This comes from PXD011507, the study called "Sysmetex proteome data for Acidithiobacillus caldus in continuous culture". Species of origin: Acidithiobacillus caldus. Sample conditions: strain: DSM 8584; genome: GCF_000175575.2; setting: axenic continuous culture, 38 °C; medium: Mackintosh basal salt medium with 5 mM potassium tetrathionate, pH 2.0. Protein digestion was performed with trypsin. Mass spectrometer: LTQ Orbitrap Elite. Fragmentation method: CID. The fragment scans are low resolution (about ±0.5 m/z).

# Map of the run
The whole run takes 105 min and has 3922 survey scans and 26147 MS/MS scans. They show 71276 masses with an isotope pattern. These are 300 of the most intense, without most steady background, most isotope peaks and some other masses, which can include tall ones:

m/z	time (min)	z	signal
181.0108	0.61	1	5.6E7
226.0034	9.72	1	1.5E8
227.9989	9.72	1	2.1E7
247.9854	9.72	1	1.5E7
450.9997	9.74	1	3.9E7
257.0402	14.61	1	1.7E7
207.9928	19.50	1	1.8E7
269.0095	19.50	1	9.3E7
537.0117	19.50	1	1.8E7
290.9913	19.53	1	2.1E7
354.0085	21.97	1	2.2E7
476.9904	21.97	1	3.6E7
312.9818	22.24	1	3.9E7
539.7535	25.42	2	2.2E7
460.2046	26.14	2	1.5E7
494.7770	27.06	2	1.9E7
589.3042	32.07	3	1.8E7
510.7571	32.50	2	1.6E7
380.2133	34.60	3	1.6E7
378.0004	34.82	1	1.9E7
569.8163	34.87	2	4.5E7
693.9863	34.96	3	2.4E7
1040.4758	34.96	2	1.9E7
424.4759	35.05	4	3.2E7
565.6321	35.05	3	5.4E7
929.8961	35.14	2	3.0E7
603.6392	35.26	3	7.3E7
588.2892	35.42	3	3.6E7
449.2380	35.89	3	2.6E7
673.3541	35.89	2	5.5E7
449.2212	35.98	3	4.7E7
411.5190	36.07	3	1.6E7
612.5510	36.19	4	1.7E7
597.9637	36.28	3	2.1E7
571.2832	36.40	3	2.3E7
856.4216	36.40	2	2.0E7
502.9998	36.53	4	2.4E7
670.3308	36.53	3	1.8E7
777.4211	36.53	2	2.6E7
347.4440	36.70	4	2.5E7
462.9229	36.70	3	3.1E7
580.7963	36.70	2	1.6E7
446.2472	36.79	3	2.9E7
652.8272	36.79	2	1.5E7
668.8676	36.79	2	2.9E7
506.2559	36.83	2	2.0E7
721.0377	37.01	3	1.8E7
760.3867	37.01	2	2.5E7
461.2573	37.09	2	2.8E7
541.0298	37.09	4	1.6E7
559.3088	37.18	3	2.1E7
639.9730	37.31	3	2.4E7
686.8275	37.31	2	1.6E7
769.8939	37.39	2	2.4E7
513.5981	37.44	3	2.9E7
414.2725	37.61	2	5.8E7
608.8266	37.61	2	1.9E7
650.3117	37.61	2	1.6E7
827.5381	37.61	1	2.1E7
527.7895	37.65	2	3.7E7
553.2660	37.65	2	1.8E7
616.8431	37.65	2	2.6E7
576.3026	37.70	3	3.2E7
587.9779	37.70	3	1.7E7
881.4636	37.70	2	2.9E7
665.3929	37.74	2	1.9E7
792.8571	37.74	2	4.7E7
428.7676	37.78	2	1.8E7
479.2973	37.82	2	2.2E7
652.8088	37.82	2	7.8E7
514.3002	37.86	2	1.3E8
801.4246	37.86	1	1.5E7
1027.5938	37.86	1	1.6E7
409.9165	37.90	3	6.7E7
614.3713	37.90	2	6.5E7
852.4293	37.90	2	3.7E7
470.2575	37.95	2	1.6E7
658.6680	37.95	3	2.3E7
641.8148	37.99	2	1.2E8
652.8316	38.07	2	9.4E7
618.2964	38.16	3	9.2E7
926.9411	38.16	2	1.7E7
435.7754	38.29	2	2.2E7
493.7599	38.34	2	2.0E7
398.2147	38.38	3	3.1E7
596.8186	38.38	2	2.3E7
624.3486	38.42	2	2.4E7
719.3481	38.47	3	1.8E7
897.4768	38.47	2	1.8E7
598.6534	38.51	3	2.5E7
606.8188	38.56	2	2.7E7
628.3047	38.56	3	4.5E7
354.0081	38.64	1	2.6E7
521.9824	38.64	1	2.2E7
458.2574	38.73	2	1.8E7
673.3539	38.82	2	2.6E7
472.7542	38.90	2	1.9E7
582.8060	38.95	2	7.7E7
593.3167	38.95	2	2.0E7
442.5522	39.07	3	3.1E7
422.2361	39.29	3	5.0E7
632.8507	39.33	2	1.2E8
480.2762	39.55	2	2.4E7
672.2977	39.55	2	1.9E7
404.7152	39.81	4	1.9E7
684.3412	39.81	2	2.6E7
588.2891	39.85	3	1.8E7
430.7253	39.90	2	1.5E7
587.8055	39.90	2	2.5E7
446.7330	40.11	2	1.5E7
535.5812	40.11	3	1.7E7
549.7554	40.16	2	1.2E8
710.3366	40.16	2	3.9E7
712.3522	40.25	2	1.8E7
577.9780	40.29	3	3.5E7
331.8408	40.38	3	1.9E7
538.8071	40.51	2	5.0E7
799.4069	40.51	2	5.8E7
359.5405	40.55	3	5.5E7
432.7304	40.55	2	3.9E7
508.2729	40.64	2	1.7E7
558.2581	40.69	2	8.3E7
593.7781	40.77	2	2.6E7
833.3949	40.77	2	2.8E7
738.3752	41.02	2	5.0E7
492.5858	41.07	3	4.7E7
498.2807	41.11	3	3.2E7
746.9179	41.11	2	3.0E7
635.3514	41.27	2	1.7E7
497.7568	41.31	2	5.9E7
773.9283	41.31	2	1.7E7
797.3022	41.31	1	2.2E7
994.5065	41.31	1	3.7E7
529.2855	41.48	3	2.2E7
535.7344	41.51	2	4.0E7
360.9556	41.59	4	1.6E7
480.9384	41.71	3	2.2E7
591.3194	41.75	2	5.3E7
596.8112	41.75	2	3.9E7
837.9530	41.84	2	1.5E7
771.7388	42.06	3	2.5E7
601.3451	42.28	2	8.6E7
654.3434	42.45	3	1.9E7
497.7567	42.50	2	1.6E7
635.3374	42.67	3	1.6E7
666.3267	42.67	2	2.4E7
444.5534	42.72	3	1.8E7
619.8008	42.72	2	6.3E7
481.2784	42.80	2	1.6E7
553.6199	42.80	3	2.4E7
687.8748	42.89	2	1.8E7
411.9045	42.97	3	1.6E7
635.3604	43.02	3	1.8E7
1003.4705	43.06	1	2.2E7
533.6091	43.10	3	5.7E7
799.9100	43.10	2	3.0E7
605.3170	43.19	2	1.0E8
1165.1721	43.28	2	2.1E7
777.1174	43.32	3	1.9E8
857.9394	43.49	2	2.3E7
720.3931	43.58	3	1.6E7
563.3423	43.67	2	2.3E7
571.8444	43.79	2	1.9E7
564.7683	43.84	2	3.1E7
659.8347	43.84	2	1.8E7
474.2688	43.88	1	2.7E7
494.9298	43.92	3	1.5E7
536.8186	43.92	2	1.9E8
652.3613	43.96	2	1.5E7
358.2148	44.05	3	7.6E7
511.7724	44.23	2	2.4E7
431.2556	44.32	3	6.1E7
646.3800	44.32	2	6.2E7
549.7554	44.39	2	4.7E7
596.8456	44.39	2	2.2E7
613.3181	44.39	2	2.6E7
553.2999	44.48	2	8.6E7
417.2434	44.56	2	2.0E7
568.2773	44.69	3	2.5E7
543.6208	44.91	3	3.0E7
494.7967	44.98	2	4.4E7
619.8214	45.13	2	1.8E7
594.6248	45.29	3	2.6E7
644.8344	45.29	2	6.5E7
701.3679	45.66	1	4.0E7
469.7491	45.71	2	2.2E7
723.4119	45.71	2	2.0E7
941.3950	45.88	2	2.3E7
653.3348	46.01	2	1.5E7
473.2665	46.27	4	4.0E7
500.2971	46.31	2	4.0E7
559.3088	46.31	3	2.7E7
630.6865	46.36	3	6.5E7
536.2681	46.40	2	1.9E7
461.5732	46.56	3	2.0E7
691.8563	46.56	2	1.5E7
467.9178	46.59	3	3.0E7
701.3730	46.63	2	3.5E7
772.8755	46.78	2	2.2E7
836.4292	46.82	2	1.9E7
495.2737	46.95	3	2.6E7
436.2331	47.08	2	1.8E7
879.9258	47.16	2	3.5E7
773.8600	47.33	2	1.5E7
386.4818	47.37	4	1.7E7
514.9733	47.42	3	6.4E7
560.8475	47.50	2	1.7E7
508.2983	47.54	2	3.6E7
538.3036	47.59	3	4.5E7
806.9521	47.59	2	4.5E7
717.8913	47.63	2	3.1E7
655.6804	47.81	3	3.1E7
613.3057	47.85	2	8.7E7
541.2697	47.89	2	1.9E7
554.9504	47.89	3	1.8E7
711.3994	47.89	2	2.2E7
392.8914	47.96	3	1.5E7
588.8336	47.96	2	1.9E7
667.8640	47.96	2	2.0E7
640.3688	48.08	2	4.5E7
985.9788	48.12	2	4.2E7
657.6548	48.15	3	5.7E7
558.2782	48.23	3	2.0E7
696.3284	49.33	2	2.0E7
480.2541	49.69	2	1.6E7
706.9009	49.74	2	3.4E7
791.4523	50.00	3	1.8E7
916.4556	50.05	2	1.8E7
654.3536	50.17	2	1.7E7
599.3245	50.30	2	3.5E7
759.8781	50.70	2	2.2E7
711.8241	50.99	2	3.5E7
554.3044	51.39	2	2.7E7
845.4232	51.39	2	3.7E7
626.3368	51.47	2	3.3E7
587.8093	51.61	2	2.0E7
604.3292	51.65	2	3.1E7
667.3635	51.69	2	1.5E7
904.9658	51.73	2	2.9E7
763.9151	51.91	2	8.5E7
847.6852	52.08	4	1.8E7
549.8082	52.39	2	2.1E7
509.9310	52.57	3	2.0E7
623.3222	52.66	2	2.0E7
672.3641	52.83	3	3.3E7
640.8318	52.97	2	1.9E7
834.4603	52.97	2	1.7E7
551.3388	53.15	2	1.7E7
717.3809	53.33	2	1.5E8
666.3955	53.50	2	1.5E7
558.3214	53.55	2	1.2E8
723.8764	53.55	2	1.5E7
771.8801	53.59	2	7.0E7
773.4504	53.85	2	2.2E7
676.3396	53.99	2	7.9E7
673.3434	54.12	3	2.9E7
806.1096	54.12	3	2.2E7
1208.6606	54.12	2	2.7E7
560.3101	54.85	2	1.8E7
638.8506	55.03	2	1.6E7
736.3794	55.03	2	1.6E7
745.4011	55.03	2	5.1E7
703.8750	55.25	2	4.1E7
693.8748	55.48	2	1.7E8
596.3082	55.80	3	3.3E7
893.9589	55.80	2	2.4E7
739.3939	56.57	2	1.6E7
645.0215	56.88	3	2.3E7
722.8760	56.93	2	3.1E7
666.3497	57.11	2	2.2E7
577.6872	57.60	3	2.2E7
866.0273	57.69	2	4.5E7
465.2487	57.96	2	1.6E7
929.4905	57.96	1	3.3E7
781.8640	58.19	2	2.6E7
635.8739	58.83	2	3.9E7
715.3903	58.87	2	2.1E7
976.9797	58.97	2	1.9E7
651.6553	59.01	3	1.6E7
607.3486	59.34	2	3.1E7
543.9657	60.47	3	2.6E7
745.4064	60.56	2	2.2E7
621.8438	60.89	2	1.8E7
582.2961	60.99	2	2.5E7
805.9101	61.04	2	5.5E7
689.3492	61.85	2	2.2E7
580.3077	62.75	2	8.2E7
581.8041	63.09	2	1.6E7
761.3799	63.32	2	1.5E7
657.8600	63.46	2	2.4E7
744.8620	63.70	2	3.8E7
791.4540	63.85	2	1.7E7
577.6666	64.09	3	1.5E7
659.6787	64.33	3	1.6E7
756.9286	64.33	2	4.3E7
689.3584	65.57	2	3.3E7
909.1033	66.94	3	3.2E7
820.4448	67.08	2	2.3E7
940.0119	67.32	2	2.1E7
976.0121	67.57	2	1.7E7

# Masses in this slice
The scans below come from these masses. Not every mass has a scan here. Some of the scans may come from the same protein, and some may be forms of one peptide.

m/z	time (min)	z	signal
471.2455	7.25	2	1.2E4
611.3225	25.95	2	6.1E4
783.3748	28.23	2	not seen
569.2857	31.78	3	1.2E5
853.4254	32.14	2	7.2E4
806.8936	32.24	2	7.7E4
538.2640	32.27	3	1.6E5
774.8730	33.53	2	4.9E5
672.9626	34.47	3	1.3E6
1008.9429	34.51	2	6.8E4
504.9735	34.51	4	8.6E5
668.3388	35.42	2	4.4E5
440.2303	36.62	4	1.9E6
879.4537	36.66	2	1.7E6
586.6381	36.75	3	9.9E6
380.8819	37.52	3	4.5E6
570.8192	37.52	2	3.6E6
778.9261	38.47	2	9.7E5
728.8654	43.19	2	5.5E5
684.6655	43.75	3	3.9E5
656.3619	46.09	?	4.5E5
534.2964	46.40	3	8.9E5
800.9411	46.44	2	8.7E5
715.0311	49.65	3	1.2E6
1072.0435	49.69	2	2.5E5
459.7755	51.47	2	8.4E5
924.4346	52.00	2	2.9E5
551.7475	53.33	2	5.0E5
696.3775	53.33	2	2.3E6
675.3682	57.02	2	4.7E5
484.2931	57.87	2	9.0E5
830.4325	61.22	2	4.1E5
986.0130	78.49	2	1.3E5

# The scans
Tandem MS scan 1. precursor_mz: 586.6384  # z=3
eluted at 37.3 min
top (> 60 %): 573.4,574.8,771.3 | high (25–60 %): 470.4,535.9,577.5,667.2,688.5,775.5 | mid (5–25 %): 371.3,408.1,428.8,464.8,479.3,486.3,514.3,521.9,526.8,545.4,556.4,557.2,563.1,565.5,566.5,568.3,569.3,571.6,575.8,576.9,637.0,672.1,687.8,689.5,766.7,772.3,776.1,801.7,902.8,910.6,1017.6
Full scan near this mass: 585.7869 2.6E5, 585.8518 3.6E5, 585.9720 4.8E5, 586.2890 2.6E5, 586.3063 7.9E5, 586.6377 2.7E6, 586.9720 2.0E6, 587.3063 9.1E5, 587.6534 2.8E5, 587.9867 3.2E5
Top hit: AHNLHPADTLDSPTIR
ID confidence: 0.90
Lower-ranked matches: none in contention
Fragment ions:
| m/z | ion |
|---|---|
| 371.3 | b7++ or y3-H2O |
| 428.8 | b8++ |
| 470.4 | b9-H2O++ |
| 486.3 | y4 |
| 526.8 | b10-H2O++ |
| 535.9 | b10++ |
| 556.4 | y5-NH3 or b5-NH3 |
| 573.4 | y5 or b5 |
| 637.0 | b12++ |
| 688.5 | y6 |
| 689.5 | y6 M+1 |
| 775.5 | y14++ |
| 1017.6 | y9 |

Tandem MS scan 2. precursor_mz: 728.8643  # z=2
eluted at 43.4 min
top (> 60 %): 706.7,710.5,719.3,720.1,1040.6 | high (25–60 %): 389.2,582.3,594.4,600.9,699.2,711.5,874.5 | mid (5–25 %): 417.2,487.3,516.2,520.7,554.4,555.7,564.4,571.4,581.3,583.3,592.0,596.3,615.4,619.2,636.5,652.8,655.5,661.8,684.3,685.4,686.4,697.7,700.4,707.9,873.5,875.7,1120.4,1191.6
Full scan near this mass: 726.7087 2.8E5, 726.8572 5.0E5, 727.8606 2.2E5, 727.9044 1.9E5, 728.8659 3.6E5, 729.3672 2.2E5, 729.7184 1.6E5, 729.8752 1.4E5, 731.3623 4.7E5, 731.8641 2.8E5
Top hit: GPDFPEQAQQLAR
ID confidence: 0.99
Lower-ranked matches: none in contention
Fragment ions:
| m/z | ion |
|---|---|
| 389.2 | a4 |
| 417.2 | b4 |
| 487.3 | y4 |
| 520.7 | y9++ |
| 594.4 | y10++ |
| 615.4 | y5 |
| 686.4 | y6 |
| 700.4 | y12++ |
| 1040.6 | y9 |

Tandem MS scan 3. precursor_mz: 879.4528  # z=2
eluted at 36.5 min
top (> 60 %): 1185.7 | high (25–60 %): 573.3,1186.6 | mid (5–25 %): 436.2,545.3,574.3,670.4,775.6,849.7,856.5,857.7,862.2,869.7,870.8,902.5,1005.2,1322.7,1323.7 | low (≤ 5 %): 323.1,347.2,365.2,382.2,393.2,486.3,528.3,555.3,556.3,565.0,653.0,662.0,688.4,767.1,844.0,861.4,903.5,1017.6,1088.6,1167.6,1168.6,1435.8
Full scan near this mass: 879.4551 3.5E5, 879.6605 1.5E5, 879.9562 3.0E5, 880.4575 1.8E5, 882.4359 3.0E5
Same neutral mass as scan 1, at another charge. Recurring here: scan 1's y4, y6, y9 and y14++.
Top hit: AHNLHPADTLDSPTIR
ID confidence: 0.99
Lower-ranked matches: none in contention
Fragment ions:
| m/z | ion |
|---|---|
| 323.1 | b3 |
| 436.2 | b4 |
| 486.3 | y4 |
| 545.3 | a5 |
| 556.3 | b5-NH3 |
| 573.3 | y5 or b5 |
| 653.0 | y12-H2O++ |
| 662.0 | y12++ |
| 688.4 | y6 |
| 775.6 | y14++ |
| 844.0 | y15++ |
| 856.5 | b8 |
| 857.7 | b8 M+1 |
| 902.5 | y8 |
| 903.5 | y8 M+1 |
| 1017.6 | y9 |
| 1088.6 | y10 |
| 1185.7 | y11 |
| 1186.6 | y11 M+1 |
| 1322.7 | y12 |
| 1323.7 | y12 M+1 |
| 1435.8 | y13 |

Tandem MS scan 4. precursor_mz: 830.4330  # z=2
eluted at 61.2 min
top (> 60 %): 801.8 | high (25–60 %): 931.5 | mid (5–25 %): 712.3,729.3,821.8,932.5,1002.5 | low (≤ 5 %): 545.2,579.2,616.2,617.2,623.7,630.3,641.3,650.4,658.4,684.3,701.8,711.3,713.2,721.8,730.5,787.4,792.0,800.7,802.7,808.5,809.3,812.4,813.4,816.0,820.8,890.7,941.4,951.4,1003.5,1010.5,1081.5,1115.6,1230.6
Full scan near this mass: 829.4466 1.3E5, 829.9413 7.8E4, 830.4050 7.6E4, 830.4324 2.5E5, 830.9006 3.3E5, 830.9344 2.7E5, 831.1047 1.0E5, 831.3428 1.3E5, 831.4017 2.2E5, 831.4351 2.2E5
Top hit: MLNADLAPALAFQER
ID confidence: 0.90
Lower-ranked matches: none in contention
Fragment ions:
| m/z | ion |
|---|---|
| 545.2 | b5 |
| 579.2 | y4 |
| 641.3 | b6-NH3 |
| 650.4 | y5 |
| 658.4 | b6 |
| 711.3 | b7-H2O |
| 712.3 | b7-NH3 |
| 713.2 | b7-NH3 M+1 |
| 729.3 | b7 |
| 730.5 | b7 M+1 |
| 808.5 | b8-H2O |
| 931.5 | y8 |
| 932.5 | y8 M+1 |
| 1002.5 | y9 |
| 1003.5 | y9 M+1 |
| 1010.5 | b10 |
| 1081.5 | b11 |
| 1115.6 | y10 |
| 1230.6 | y11 |

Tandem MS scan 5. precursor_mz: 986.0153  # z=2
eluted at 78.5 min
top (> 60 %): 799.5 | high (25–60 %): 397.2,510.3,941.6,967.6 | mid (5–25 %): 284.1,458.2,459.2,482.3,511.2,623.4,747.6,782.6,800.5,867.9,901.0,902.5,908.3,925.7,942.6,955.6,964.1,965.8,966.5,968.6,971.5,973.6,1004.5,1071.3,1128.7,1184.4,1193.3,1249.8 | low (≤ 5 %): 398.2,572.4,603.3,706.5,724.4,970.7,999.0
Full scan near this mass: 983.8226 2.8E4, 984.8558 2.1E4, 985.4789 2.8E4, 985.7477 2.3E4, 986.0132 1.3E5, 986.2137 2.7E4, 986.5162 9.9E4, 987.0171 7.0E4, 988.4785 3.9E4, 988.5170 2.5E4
Top hit: AVPSTAMGALVAWLGQQDR
ID confidence: 0.60
Lower-ranked matches: none in contention
Fragment ions:
| m/z | ion |
|---|---|
| 603.3 | y5 |
| 901.0 | y17++ |
| 902.5 | y7 |
| 941.6 | y18-H2O++ |
| 955.6 | y8-H2O |
| 973.6 | y8 |

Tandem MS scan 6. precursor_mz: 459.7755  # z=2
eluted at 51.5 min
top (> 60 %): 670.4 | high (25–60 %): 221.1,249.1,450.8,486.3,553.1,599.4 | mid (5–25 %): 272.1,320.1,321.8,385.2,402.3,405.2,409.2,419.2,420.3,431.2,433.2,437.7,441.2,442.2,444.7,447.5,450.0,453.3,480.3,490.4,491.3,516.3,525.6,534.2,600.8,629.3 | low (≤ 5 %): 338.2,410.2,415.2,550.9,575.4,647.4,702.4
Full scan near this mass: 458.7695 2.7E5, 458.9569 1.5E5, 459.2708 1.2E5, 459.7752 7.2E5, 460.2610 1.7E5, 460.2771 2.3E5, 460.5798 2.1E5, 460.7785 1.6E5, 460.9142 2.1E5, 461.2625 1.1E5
Top hit: TFALTIPR
ID confidence: 0.99
Lower-ranked matches: none in contention
Fragment ions:
| m/z | ion |
|---|---|
| 221.1 | a2 |
| 249.1 | b2 |
| 272.1 | y2 |
| 320.1 | b3 |
| 385.2 | y3 |
| 405.2 | a4 |
| 409.2 | y7++ |
| 415.2 | b4-H2O |
| 433.2 | b4 |
| 450.8 | parent-H2O++ |
| 486.3 | y4 |
| 516.3 | b5-H2O |
| 534.2 | b5 |
| 599.4 | y5 |
| 629.3 | b6-H2O |
| 647.4 | b6 |
| 670.4 | y6 |

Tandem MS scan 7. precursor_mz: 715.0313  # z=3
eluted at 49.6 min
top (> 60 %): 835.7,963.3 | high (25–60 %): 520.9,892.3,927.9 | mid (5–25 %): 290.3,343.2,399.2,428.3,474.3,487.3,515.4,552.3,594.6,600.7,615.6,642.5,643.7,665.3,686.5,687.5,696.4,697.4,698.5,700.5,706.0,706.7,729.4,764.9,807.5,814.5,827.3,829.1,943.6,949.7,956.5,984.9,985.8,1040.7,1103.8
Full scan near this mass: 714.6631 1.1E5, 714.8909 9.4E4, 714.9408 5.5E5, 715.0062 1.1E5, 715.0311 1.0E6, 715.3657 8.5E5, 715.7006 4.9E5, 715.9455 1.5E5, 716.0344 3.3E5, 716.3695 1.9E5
Relative to scan 2, the neutral mass is about 686.36 Da heavier. The peaks in common include scan 2's y4, y5, y6, y9, y9++, y10++ and y12++.
Top hit: SMAALGRGPDFPEQAQQLAR
ID confidence: 0.99
Lower-ranked matches: none in contention
Fragment ions:
| m/z | ion |
|---|---|
| 290.3 | b3 |
| 343.2 | b4-H2O |
| 474.3 | b5 |
| 487.3 | y4 |
| 520.9 | y9++ |
| 552.3 | b11++ |
| 594.6 | y10++ |
| 600.7 | b12++ |
| 615.6 | y5 |
| 642.5 | y18+++ |
| 665.3 | b13++ |
| 686.5 | y6 |
| 700.5 | y12++ |
| 764.9 | b15++ |
| 814.5 | y7 |
| 829.1 | b16++ |
| 835.7 | y15++ |
| 892.3 | y16++ |
| 927.9 | y17++ |
| 943.6 | y8 |
| 949.7 | b18++ |
| 956.5 | b10 |
| 963.3 | y18++ |
| 984.9 | b19++ |
| 1040.7 | y9 |

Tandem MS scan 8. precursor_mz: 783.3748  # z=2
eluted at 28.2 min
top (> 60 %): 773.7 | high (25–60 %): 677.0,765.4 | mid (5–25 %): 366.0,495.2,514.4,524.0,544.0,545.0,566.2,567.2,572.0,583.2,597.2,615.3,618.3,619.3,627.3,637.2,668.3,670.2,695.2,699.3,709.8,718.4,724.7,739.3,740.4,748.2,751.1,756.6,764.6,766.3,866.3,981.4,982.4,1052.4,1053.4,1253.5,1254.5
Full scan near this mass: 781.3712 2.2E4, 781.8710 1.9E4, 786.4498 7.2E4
Top hit: LVVSNADGNEASNM[+15.9949]K picked at isotope +1
ID confidence: 0.99
Lower-ranked matches: none in contention
Fragment ions:
| m/z | ion |
|---|---|
| 495.2 | y4 |
| 566.2 | y5 |
| 618.3 | y12-H2O++ |
| 627.3 | y12++ |
| 677.0 | y13++ |
| 695.2 | y6 |
| 699.3 | b7 |
| 739.3 | b8-NH3 |
| 773.7 | parent-H2O++ |
| 866.3 | y8 |
| 981.4 | y9 |
| 1052.4 | y10 |
| 1253.5 | y12 |

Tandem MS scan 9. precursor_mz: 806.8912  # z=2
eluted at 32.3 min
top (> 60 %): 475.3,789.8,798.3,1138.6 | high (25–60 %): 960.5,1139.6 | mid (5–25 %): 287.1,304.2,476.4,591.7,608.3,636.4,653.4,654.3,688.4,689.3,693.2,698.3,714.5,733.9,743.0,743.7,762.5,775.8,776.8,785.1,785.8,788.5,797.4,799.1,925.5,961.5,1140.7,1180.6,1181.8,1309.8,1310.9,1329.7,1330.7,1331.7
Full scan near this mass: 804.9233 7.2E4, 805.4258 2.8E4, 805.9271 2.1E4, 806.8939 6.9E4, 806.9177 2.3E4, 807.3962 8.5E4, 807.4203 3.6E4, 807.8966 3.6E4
Top hit: FREGYPTTADAQTR
ID confidence: 0.90
Lower-ranked matches: none in contention
Fragment ions:
| m/z | ion |
|---|---|
| 287.1 | b2-NH3 |
| 304.2 | b2 |
| 475.3 | y4 |
| 476.4 | y4 M+1 |
| 636.4 | b5-NH3 |
| 653.4 | b5 |
| 654.3 | b5 M+1 |
| 762.5 | y7 |
| 798.3 | parent-H2O++ |
| 960.5 | y9 |
| 961.5 | y9 M+1 |
| 1138.6 | b10 |
| 1139.6 | b10 M+1 |
| 1180.6 | y11 |
| 1181.8 | y11 M+1 |
| 1309.8 | y12 |
| 1310.9 | y12 M+1 |

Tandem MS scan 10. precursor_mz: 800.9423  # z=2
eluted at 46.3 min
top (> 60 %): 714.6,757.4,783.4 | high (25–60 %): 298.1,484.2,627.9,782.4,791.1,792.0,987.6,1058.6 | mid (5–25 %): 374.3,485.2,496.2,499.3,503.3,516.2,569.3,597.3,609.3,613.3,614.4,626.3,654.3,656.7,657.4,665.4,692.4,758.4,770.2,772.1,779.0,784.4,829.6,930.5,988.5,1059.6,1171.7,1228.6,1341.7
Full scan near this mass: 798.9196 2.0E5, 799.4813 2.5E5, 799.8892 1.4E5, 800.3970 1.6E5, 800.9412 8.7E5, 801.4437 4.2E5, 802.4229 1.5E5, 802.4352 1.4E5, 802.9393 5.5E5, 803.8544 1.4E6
Top hit: AAESALAGTHTAFIIK
ID confidence: 0.99
Lower-ranked matches: none in contention
Fragment ions:
| m/z | ion |
|---|---|
| 503.3 | y4-NH3 |
| 597.3 | b7-NH3 |
| 614.4 | b7 |
| 665.4 | y13++ |
| 692.4 | y6 |
| 829.6 | y7 |
| 930.5 | y8 |
| 987.6 | y9 |
| 988.5 | y9 M+1 |
| 1058.6 | y10 |
| 1059.6 | y10 M+1 |
| 1171.7 | y11 |
| 1228.6 | b13 |
| 1341.7 | b14 |

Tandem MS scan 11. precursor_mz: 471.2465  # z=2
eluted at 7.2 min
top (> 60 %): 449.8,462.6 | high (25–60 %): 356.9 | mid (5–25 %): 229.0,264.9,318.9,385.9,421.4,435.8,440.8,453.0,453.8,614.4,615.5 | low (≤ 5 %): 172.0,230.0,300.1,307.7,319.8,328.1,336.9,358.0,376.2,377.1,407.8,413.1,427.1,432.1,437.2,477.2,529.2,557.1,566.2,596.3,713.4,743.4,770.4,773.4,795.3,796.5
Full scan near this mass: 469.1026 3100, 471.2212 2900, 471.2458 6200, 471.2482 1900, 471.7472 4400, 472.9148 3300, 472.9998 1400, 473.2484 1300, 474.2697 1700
Top hit: [+43.0058]-GAGVHTTGAK
ID confidence: 0.85
Lower-ranked matches: none in contention
Fragment ions:
| m/z | ion |
|---|---|
| 172.0 | b2 |
| 229.0 | b3 |
| 300.1 | a4 |
| 307.7 | y6++ |
| 328.1 | b4 |
| 356.9 | y7++ |
| 376.2 | y4 |
| 385.9 | y8++ |
| 421.4 | y9++ |
| 462.6 | parent-H2O++ |
| 477.2 | y5 |
| 566.2 | b6 |
| 596.3 | y6-H2O |
| 614.4 | y6 |
| 615.5 | y6 M+1 |
| 713.4 | y7 |
| 770.4 | y8 |
| 795.3 | b9 |

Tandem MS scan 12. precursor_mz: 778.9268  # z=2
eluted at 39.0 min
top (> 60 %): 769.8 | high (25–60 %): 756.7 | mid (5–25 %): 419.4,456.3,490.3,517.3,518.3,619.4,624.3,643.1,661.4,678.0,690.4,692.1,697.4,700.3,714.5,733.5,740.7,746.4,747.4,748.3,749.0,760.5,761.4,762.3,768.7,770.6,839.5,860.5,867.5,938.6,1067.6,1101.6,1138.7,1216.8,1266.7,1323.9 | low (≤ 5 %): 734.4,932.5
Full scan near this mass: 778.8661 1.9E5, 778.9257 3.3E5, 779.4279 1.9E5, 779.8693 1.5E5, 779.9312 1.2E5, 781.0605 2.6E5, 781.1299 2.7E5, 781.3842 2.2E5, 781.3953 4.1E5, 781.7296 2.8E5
Top hit: ALRDGAIAVAEAGAGSK
ID confidence: 0.99
Lower-ranked matches: none in contention
Fragment ions:
| m/z | ion |
|---|---|
| 419.4 | y5 |
| 456.3 | b4 |
| 490.3 | y6 |
| 619.4 | y7 |
| 678.0 | y15-H2O++ |
| 690.4 | y8 |
| 697.4 | b7 |
| 769.8 | parent-H2O++ |
| 839.5 | a9 |
| 860.5 | y10 |
| 867.5 | b9 |
| 938.6 | b10 |
| 1067.6 | b11 |
| 1101.6 | y13 |
| 1138.7 | b12 |
| 1216.8 | y14 |
| 1266.7 | b14 |
| 1323.9 | b15 |

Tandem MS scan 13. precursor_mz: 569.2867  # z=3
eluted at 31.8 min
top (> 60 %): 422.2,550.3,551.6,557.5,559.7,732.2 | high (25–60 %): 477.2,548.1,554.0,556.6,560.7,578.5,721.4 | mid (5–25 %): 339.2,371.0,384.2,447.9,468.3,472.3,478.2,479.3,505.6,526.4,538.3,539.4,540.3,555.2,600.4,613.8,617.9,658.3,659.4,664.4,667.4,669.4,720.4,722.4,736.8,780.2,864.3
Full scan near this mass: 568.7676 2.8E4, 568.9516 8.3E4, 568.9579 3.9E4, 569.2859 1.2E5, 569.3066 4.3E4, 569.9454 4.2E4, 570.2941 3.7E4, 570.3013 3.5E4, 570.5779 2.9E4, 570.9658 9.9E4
Top hit: RLVVSNADGNEASNMK picked at isotope +1
ID confidence: 0.80
Lower-ranked matches: none in contention
Fragment ions:
| m/z | ion |
|---|---|
| 371.0 | b7++ |
| 447.9 | b9-H2O++ |
| 468.3 | b4 |
| 479.3 | y4 |
| 538.3 | b5-NH3 |
| 550.3 | y5 |
| 578.5 | b11++ |
| 613.8 | b12++ |
| 669.4 | b6 |
| 780.2 | b15++ |

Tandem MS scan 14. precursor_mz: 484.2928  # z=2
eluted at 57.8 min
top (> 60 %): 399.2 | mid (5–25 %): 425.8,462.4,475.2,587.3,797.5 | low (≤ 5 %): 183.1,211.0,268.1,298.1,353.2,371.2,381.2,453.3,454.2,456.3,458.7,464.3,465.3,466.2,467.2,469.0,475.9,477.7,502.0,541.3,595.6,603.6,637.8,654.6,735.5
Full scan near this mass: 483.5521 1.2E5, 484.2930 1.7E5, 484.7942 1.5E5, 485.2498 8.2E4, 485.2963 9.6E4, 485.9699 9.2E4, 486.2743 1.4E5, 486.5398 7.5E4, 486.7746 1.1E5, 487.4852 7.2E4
Top hit: GLPIPMALR
ID confidence: 0.75
Lower-ranked matches: none in contention
Fragment ions:
| m/z | ion |
|---|---|
| 353.2 | a4 |
| 381.2 | b4 |
| 399.2 | y7++ |
| 475.2 | parent-H2O++ |
| 587.3 | y5 |
| 797.5 | y7 |

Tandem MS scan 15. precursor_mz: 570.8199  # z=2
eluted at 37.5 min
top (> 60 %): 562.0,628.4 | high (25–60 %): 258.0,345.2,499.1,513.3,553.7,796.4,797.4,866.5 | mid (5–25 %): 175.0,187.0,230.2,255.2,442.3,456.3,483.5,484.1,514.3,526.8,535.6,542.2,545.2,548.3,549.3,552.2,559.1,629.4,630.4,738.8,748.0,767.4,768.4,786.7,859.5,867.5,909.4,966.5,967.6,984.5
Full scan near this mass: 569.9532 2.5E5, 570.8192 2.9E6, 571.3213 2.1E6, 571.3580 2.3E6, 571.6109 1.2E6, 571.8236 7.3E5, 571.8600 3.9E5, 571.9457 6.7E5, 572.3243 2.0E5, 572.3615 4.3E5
Top hit: AWVRGPELGR
ID confidence: 0.99
Lower-ranked matches: none in contention
Fragment ions:
| m/z | ion |
|---|---|
| 175.0 | y1 |
| 230.2 | a2 |
| 258.0 | b2 |
| 345.2 | y3 |
| 442.3 | y8++ |
| 456.3 | y4-H2O |
| 513.3 | b4 |
| 514.3 | b4 M+1 |
| 552.2 | b5-H2O |
| 562.0 | parent-H2O++ |
| 628.4 | y6 |
| 629.4 | y6 M+1 |
| 767.4 | y7-NH3 |
| 796.4 | b7 |
| 797.4 | b7 M+1 |
| 866.5 | y8-NH3 |
| 867.5 | y8-NH3 M+1 |
| 909.4 | b8 |
| 966.5 | b9 |

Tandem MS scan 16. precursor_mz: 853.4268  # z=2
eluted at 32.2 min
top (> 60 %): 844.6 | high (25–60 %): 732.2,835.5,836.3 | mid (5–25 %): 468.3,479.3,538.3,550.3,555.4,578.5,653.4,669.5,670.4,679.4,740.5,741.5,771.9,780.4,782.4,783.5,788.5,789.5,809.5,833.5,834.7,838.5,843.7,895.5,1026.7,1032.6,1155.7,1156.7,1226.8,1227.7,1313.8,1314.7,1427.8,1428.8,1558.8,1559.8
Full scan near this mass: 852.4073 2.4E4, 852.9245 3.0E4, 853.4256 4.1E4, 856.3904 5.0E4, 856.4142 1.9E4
Top hit: RLVVSNADGNEASNMK picked at isotope +1
ID confidence: 0.98
Lower-ranked matches: none in contention
Fragment ions:
| m/z | ion |
|---|---|
| 468.3 | b4 |
| 479.3 | y4 |
| 550.3 | y5 |
| 555.4 | b5 |
| 578.5 | b11++ |
| 669.5 | b6 |
| 679.4 | y6 |
| 740.5 | b7 |
| 741.5 | b7 M+1 |
| 833.5 | y8-NH3 |
| 838.5 | b8-NH3 |
| 895.5 | b9-NH3 |
| 1026.7 | b10 |
| 1155.7 | b11 |
| 1156.7 | b11 M+1 |
| 1226.8 | b12 |
| 1227.7 | b12 M+1 |
| 1313.8 | b13 |
| 1314.7 | b13 M+1 |
| 1427.8 | b14 |
| 1428.8 | b14 M+1 |
| 1558.8 | b15 |
| 1559.8 | b15 M+1 |

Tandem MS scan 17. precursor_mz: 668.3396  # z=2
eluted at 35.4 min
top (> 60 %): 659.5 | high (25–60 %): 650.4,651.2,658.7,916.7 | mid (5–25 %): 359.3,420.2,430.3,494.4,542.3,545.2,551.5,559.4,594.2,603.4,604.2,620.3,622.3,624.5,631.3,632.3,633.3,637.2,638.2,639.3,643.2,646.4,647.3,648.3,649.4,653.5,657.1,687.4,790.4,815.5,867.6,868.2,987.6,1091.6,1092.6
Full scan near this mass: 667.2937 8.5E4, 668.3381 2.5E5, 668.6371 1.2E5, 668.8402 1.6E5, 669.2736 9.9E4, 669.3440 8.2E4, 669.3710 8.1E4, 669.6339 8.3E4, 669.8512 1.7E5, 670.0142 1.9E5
Top hit: SFNATQQEALAR
ID confidence: 0.99
Lower-ranked matches: none in contention
Fragment ions:
| m/z | ion |
|---|---|
| 359.3 | y3 |
| 420.2 | b4 |
| 430.3 | y4 |
| 494.4 | y9++ |
| 542.3 | y5-NH3 or y10-H2O++ |
| 551.5 | y10++ |
| 559.4 | y5 |
| 631.3 | b6-H2O |
| 649.4 | b6 |
| 659.5 | parent-H2O++ |
| 687.4 | y6 |
| 815.5 | y7 |
| 916.7 | y8 |
| 987.6 | y9 |

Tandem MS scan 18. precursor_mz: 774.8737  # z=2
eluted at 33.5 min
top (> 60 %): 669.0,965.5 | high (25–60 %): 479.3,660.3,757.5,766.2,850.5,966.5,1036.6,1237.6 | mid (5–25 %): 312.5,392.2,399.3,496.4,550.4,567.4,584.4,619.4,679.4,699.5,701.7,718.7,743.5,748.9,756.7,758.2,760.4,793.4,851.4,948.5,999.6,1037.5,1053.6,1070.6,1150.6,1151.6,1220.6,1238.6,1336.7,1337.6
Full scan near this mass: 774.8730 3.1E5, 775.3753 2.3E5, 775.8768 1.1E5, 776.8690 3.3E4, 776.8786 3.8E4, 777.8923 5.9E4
Top hit: LVVSNADGNEASNMK
ID confidence: 0.99
Lower-ranked matches: none in contention
Fragment ions:
| m/z | ion |
|---|---|
| 312.5 | b3 |
| 392.2 | y3 |
| 399.3 | b4 |
| 479.3 | y4 |
| 496.4 | b5-NH3 |
| 550.4 | y5 |
| 567.4 | b6-NH3 |
| 584.4 | b6 |
| 619.4 | y12++ |
| 669.0 | y13++ |
| 679.4 | y6 |
| 699.5 | b7 |
| 718.7 | y14++ |
| 766.2 | parent-H2O++ |
| 793.4 | y7 |
| 850.5 | y8 |
| 851.4 | y8 M+1 |
| 948.5 | y9-NH3 |
| 965.5 | y9 |
| 966.5 | y9 M+1 |
| 999.6 | b10 |
| 1036.6 | y10 |
| 1037.5 | y10 M+1 |
| 1053.6 | b11-NH3 |
| 1070.6 | b11 |
| 1150.6 | y11 |
| 1151.6 | y11 M+1 |
| 1220.6 | y12-NH3 |
| 1237.6 | y12 |
| 1238.6 | y12 M+1 |
| 1336.7 | y13 |
| 1337.6 | y13 M+1 |

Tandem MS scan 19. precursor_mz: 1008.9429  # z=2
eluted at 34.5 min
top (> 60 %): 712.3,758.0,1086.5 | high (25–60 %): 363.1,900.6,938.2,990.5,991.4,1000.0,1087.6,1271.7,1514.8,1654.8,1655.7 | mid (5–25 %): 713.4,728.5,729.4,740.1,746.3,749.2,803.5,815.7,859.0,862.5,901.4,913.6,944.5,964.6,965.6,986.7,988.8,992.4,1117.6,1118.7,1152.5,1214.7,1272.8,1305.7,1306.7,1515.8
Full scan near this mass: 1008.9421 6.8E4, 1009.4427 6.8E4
Top hit: AASASDGWGKGEGMPHDGMR
ID confidence: 0.99
Lower-ranked matches: none in contention
Fragment ions:
| m/z | ion |
|---|---|
| 363.1 | y3 |
| 712.3 | y6 |
| 713.4 | y6 M+1 |
| 728.5 | b8-H2O |
| 746.3 | b8 |
| 749.2 | y14-H2O++ |
| 758.0 | y14++ |
| 803.5 | b9 |
| 815.7 | y15++ |
| 859.0 | y16++ |
| 900.6 | y8 |
| 901.4 | y8 M+1 |
| 913.6 | b10-H2O |
| 938.2 | y18++ |
| 964.6 | y19-H2O++ |
| 988.8 | b11 |
| 1000.0 | parent-H2O++ |
| 1086.5 | y10 |
| 1087.6 | y10 M+1 |
| 1117.6 | b12 |
| 1118.7 | b12 M+1 |
| 1214.7 | y11 |
| 1271.7 | y12 |
| 1272.8 | y12 M+1 |
| 1305.7 | b14 |
| 1306.7 | b14 M+1 |
| 1514.8 | y14 |
| 1515.8 | y14 M+1 |
| 1654.8 | b17 |
| 1655.7 | b17 M+1 |

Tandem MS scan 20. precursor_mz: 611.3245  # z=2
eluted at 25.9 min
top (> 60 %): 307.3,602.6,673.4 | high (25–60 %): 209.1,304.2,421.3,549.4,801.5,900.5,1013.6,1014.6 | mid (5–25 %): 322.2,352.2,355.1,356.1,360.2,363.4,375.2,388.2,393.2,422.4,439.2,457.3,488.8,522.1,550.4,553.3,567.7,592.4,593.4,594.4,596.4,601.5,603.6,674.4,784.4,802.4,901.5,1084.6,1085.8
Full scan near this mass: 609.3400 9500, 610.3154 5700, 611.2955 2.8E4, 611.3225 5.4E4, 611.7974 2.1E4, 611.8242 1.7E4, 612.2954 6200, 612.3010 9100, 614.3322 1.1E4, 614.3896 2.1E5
Top hit: HALVQPSENAR
ID confidence: 0.99
Lower-ranked matches: none in contention
Fragment ions:
| m/z | ion |
|---|---|
| 209.1 | b2 |
| 304.2 | b3-H2O |
| 322.2 | b3 |
| 360.2 | y3 |
| 393.2 | a4 |
| 421.3 | b4 |
| 422.4 | b4 M+1 |
| 488.8 | b9++ |
| 549.4 | b5 |
| 550.4 | b5 M+1 |
| 602.6 | parent-H2O++ |
| 673.4 | y6 |
| 674.4 | y6 M+1 |
| 784.4 | y7-NH3 |
| 801.5 | y7 |
| 802.4 | y7 M+1 |
| 900.5 | y8 |
| 901.5 | y8 M+1 |
| 1013.6 | y9 |
| 1014.6 | y9 M+1 |
| 1084.6 | y10 |
| 1085.8 | y10 M+1 |

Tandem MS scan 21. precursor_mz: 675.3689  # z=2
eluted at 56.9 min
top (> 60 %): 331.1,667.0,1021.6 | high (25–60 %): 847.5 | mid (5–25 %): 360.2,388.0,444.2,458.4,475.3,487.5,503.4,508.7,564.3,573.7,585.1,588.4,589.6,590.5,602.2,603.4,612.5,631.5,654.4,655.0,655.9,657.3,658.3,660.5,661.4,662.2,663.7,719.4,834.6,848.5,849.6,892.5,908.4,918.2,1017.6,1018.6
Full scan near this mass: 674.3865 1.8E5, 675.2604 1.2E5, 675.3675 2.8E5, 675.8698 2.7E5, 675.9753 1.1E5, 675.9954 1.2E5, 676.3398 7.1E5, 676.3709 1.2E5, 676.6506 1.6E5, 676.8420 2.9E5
Top hit: FGQGLQMTNILK
ID confidence: 0.99
Lower-ranked matches: none in contention
Fragment ions:
| m/z | ion |
|---|---|
| 475.3 | a5 |
| 503.4 | b5 |
| 588.4 | y5 |
| 719.4 | y6 |
| 847.5 | y7 |
| 1017.6 | y9 |
| 1018.6 | y9 M+1 |

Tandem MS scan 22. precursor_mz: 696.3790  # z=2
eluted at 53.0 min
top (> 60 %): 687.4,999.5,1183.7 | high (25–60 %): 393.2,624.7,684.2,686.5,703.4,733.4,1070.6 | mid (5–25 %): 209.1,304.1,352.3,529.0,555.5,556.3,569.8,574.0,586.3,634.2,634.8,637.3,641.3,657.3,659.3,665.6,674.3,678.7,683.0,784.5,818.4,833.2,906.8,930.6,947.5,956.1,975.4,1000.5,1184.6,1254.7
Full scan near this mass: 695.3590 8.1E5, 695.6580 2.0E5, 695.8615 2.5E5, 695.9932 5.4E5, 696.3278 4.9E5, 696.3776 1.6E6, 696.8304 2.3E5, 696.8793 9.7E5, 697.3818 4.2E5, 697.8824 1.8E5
Top hit: HALAPEAWELVR
ID confidence: 0.90
Lower-ranked matches: none in contention
Fragment ions:
| m/z | ion |
|---|---|
| 209.1 | b2 |
| 304.1 | b3-H2O |
| 393.2 | b4 |
| 687.4 | parent-H2O++ |
| 999.5 | y8 |
| 1000.5 | y8 M+1 |
| 1070.6 | y9 |
| 1183.7 | y10 |
| 1184.6 | y10 M+1 |
| 1254.7 | y11 |

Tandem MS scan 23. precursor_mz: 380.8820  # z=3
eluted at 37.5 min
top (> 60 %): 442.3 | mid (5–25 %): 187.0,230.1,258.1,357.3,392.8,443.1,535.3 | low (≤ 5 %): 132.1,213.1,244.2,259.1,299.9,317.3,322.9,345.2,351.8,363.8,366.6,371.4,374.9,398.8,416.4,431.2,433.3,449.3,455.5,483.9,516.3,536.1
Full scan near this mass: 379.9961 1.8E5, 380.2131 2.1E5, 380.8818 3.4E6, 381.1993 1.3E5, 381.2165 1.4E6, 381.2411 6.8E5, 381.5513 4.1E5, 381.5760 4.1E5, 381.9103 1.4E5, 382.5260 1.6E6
Top hit: AWVRGPELGR
ID confidence: 0.99
Lower-ranked matches: none in contention
Fragment ions:
| m/z | ion |
|---|---|
| 230.1 | a2 |
| 258.1 | b2 |
| 392.8 | y7++ |
| 433.3 | y8-H2O++ |
| 442.3 | y8++ |
| 483.9 | b9++ |
| 535.3 | y9++ |

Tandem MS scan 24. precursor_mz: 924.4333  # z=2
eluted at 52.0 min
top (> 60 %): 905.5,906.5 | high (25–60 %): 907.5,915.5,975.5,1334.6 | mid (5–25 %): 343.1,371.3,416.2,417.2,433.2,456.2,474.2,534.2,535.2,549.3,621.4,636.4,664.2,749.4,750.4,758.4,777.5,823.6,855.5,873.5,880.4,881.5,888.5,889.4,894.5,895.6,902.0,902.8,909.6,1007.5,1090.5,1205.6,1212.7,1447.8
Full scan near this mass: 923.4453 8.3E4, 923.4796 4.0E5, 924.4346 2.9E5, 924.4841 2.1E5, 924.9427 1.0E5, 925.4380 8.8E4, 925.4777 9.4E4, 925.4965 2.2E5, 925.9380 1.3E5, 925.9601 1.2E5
Top hit: IADTIEDDPELSWSEK
ID confidence: 0.99
Lower-ranked matches: none in contention
Fragment ions:
| m/z | ion |
|---|---|
| 549.3 | y4 |
| 636.4 | y5 |
| 749.4 | y6 |
| 750.4 | y6 M+1 |
| 758.4 | b7 |
| 823.6 | y14-H2O++ |
| 855.5 | b8-H2O |
| 873.5 | b8 |
| 915.5 | parent-H2O++ |
| 975.5 | y8 |
| 1090.5 | y9 |
| 1205.6 | y10 |
| 1212.7 | b11 |
| 1334.6 | y11 |
| 1447.8 | y12 |

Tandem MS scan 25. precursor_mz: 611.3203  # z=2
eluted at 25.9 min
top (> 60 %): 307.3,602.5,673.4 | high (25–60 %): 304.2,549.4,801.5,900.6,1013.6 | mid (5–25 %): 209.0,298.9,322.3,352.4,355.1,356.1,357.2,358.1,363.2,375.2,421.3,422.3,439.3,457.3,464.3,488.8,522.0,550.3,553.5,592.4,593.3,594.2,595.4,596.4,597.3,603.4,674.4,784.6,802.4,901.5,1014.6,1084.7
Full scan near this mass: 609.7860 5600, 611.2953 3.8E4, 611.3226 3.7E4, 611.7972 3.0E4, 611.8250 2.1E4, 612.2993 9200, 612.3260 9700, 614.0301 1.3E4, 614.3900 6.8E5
The same precursor as scan 20 and at about the same time. Recurring here: scan 20's b4, b5, b9++, y6, y7, y8, y9 and y10.
Top hit: HALVQPSENAR
ID confidence: 0.98
Lower-ranked matches: none in contention
Fragment ions:
| m/z | ion |
|---|---|
| 209.0 | b2 |
| 304.2 | b3-H2O |
| 322.3 | b3 |
| 421.3 | b4 |
| 422.3 | b4 M+1 |
| 488.8 | b9++ |
| 549.4 | b5 |
| 550.3 | b5 M+1 |
| 602.5 | parent-H2O++ |
| 673.4 | y6 |
| 674.4 | y6 M+1 |
| 801.5 | y7 |
| 802.4 | y7 M+1 |
| 900.6 | y8 |
| 901.5 | y8 M+1 |
| 1013.6 | y9 |
| 1014.6 | y9 M+1 |
| 1084.7 | y10 |

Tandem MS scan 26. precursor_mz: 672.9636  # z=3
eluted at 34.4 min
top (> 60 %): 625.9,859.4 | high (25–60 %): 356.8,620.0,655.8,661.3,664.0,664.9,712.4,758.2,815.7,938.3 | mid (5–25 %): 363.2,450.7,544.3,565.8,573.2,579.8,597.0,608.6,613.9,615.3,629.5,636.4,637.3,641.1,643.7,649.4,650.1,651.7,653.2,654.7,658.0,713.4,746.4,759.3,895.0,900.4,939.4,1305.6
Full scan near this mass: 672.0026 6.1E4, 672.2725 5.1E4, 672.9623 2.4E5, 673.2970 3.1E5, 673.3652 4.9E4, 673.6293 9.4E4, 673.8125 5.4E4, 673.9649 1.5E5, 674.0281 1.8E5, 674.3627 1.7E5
Same neutral mass as scan 19, at another charge and at about the same time. Shared peaks include scan 19's b14, y3, y6, y8, y14++, y15++, y16++ and y18++.
Top hit: AASASDGWGKGEGMPHDGMR
ID confidence: 0.90
Lower-ranked matches: none in contention
Fragment ions:
| m/z | ion |
|---|---|
| 356.8 | y6++ |
| 363.2 | y3 |
| 450.7 | y8++ |
| 573.2 | y16+++ |
| 597.0 | y17+++ |
| 615.3 | y5 |
| 625.9 | y18+++ |
| 636.4 | y12++ |
| 649.4 | y19+++ |
| 653.2 | b14++ |
| 712.4 | y6 |
| 713.4 | y6 M+1 |
| 746.4 | b8 |
| 758.2 | y14++ |
| 815.7 | y15++ |
| 859.4 | y16++ |
| 900.4 | y8 |
| 938.3 | y18++ |
| 1305.6 | b14 |

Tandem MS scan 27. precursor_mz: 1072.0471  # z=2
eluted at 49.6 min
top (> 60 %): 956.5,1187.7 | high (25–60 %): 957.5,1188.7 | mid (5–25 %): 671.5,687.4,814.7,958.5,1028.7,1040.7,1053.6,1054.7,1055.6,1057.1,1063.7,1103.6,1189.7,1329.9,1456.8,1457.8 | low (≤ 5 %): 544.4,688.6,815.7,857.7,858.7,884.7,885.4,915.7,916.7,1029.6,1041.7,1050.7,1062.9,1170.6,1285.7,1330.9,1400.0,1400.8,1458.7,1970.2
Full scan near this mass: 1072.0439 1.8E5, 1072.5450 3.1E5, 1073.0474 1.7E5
Same neutral mass as scan 7, at another charge and at about the same time. The peaks in common include that scan's b10, y7 and y9.
Top hit: SMAALGRGPDFPEQAQQLAR
ID confidence: 0.90
Lower-ranked matches: none in contention
Fragment ions:
| m/z | ion |
|---|---|
| 687.4 | b7 |
| 814.7 | y7 |
| 815.7 | y7 M+1 |
| 956.5 | b10 |
| 957.5 | b10 M+1 |
| 1028.7 | y19++ |
| 1040.7 | y9 |
| 1041.7 | y9 M+1 |
| 1103.6 | b11 |
| 1170.6 | y10-NH3 |
| 1187.7 | y10 |
| 1188.7 | y10 M+1 |
| 1285.7 | y11-NH3 |
| 1329.9 | b13 |
| 1330.9 | b13 M+1 |
| 1456.8 | y13 |
| 1457.8 | b14 |
| 1458.7 | b14 M+1 |

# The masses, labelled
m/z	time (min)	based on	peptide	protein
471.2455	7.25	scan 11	[+43.0058]-GAGVHTTGAK	Transketolase (A0A1E7YJG0)
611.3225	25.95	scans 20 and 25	HALVQPSENAR	Carboxysome shell carbonic anhydrase (A0A1E7YL72)
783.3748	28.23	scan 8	LVVSNADGNEASNM[+15.9949]K picked at isotope +1	Transketolase (A0A1E7YJG0)
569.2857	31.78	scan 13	RLVVSNADGNEASNMK picked at isotope +1 (uncertain)	Transketolase (A0A1E7YJG0), if the peptide is right
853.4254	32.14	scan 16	RLVVSNADGNEASNMK picked at isotope +1	Transketolase (A0A1E7YJG0)
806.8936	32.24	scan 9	FREGYPTTADAQTR	Carboxysome shell carbonic anhydrase (A0A1E7YL72)
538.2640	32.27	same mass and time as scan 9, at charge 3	FREGYPTTADAQTR	Carboxysome shell carbonic anhydrase (A0A1E7YL72)
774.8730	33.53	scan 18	LVVSNADGNEASNMK	Transketolase (A0A1E7YJG0)
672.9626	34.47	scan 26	AASASDGWGKGEGMPHDGMR	Carboxysome shell carbonic anhydrase (A0A1E7YL72)
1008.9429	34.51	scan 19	AASASDGWGKGEGMPHDGMR	Carboxysome shell carbonic anhydrase (A0A1E7YL72)
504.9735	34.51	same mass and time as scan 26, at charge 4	AASASDGWGKGEGMPHDGMR	Carboxysome shell carbonic anhydrase (A0A1E7YL72)
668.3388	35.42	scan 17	SFNATQQEALAR	Phytoene synthase (A0A1E7YJW7)
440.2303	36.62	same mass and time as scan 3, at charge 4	AHNLHPADTLDSPTIR	Transketolase (A0A1E7YJG0)
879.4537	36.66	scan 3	AHNLHPADTLDSPTIR	Transketolase (A0A1E7YJG0)
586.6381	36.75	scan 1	AHNLHPADTLDSPTIR	Transketolase (A0A1E7YJG0)
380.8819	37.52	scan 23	AWVRGPELGR	Carboxysome shell carbonic anhydrase (A0A1E7YL72)
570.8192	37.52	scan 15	AWVRGPELGR	Carboxysome shell carbonic anhydrase (A0A1E7YL72)
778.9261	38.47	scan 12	ALRDGAIAVAEAGAGSK	Transketolase (A0A1E7YJG0)
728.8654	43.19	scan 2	GPDFPEQAQQLAR	Carboxysome shell carbonic anhydrase (A0A1E7YL72)
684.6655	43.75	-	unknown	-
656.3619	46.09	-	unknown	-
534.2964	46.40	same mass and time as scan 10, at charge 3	AAESALAGTHTAFIIK	Transketolase (A0A1E7YJG0)
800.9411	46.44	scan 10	AAESALAGTHTAFIIK	Transketolase (A0A1E7YJG0)
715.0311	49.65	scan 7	SMAALGRGPDFPEQAQQLAR	Carboxysome shell carbonic anhydrase (A0A1E7YL72)
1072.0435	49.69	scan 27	SMAALGRGPDFPEQAQQLAR	Carboxysome shell carbonic anhydrase (A0A1E7YL72)
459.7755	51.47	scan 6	TFALTIPR	Phytoene synthase (A0A1E7YJW7)
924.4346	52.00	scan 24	IADTIEDDPELSWSEK	Phytoene synthase (A0A1E7YJW7)
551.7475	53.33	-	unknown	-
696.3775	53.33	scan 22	HALAPEAWELVR	Transketolase (A0A1E7YJG0)
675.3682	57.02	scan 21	FGQGLQMTNILK	Phytoene synthase (A0A1E7YJW7)
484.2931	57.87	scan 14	GLPIPMALR (uncertain)	Carboxysome shell carbonic anhydrase (A0A1E7YL72), if the peptide is right
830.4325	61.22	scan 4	MLNADLAPALAFQER	Phytoene synthase (A0A1E7YJW7)
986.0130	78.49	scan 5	AVPSTAMGALVAWLGQQDR (uncertain)	Transketolase (A0A1E7YJG0), if the peptide is right

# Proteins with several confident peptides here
- Scans 1, 3, 8, 10, 11, 12, 16, 18 and 22: 7 peptides of Transketolase (BAE27_14065, A0A1E7YJG0). These scans cover residues 290-305, 309-334, 340-351, 410-425 and 589-605 of its 742 residues. Scans 5 and 13 may belong here too.
- Scans 2, 7, 9, 15, 19, 20, 23, 25, 26 and 27: 6 peptides of Carboxysome shell carbonic anhydrase (BAE27_10685, A0A1E7YL72). These scans cover residues 62-72, 93-112, 127-136, 232-245 and 357-376 of its 523 residues. Scan 14 may belong here too.
- Scans 4, 6, 17, 21 and 24: 5 peptides of Phytoene synthase (BAE27_12970, A0A1E7YJW7). These scans cover residues 1-15, 23-30, 48-63, 115-126 and 193-204 of its 347 residues.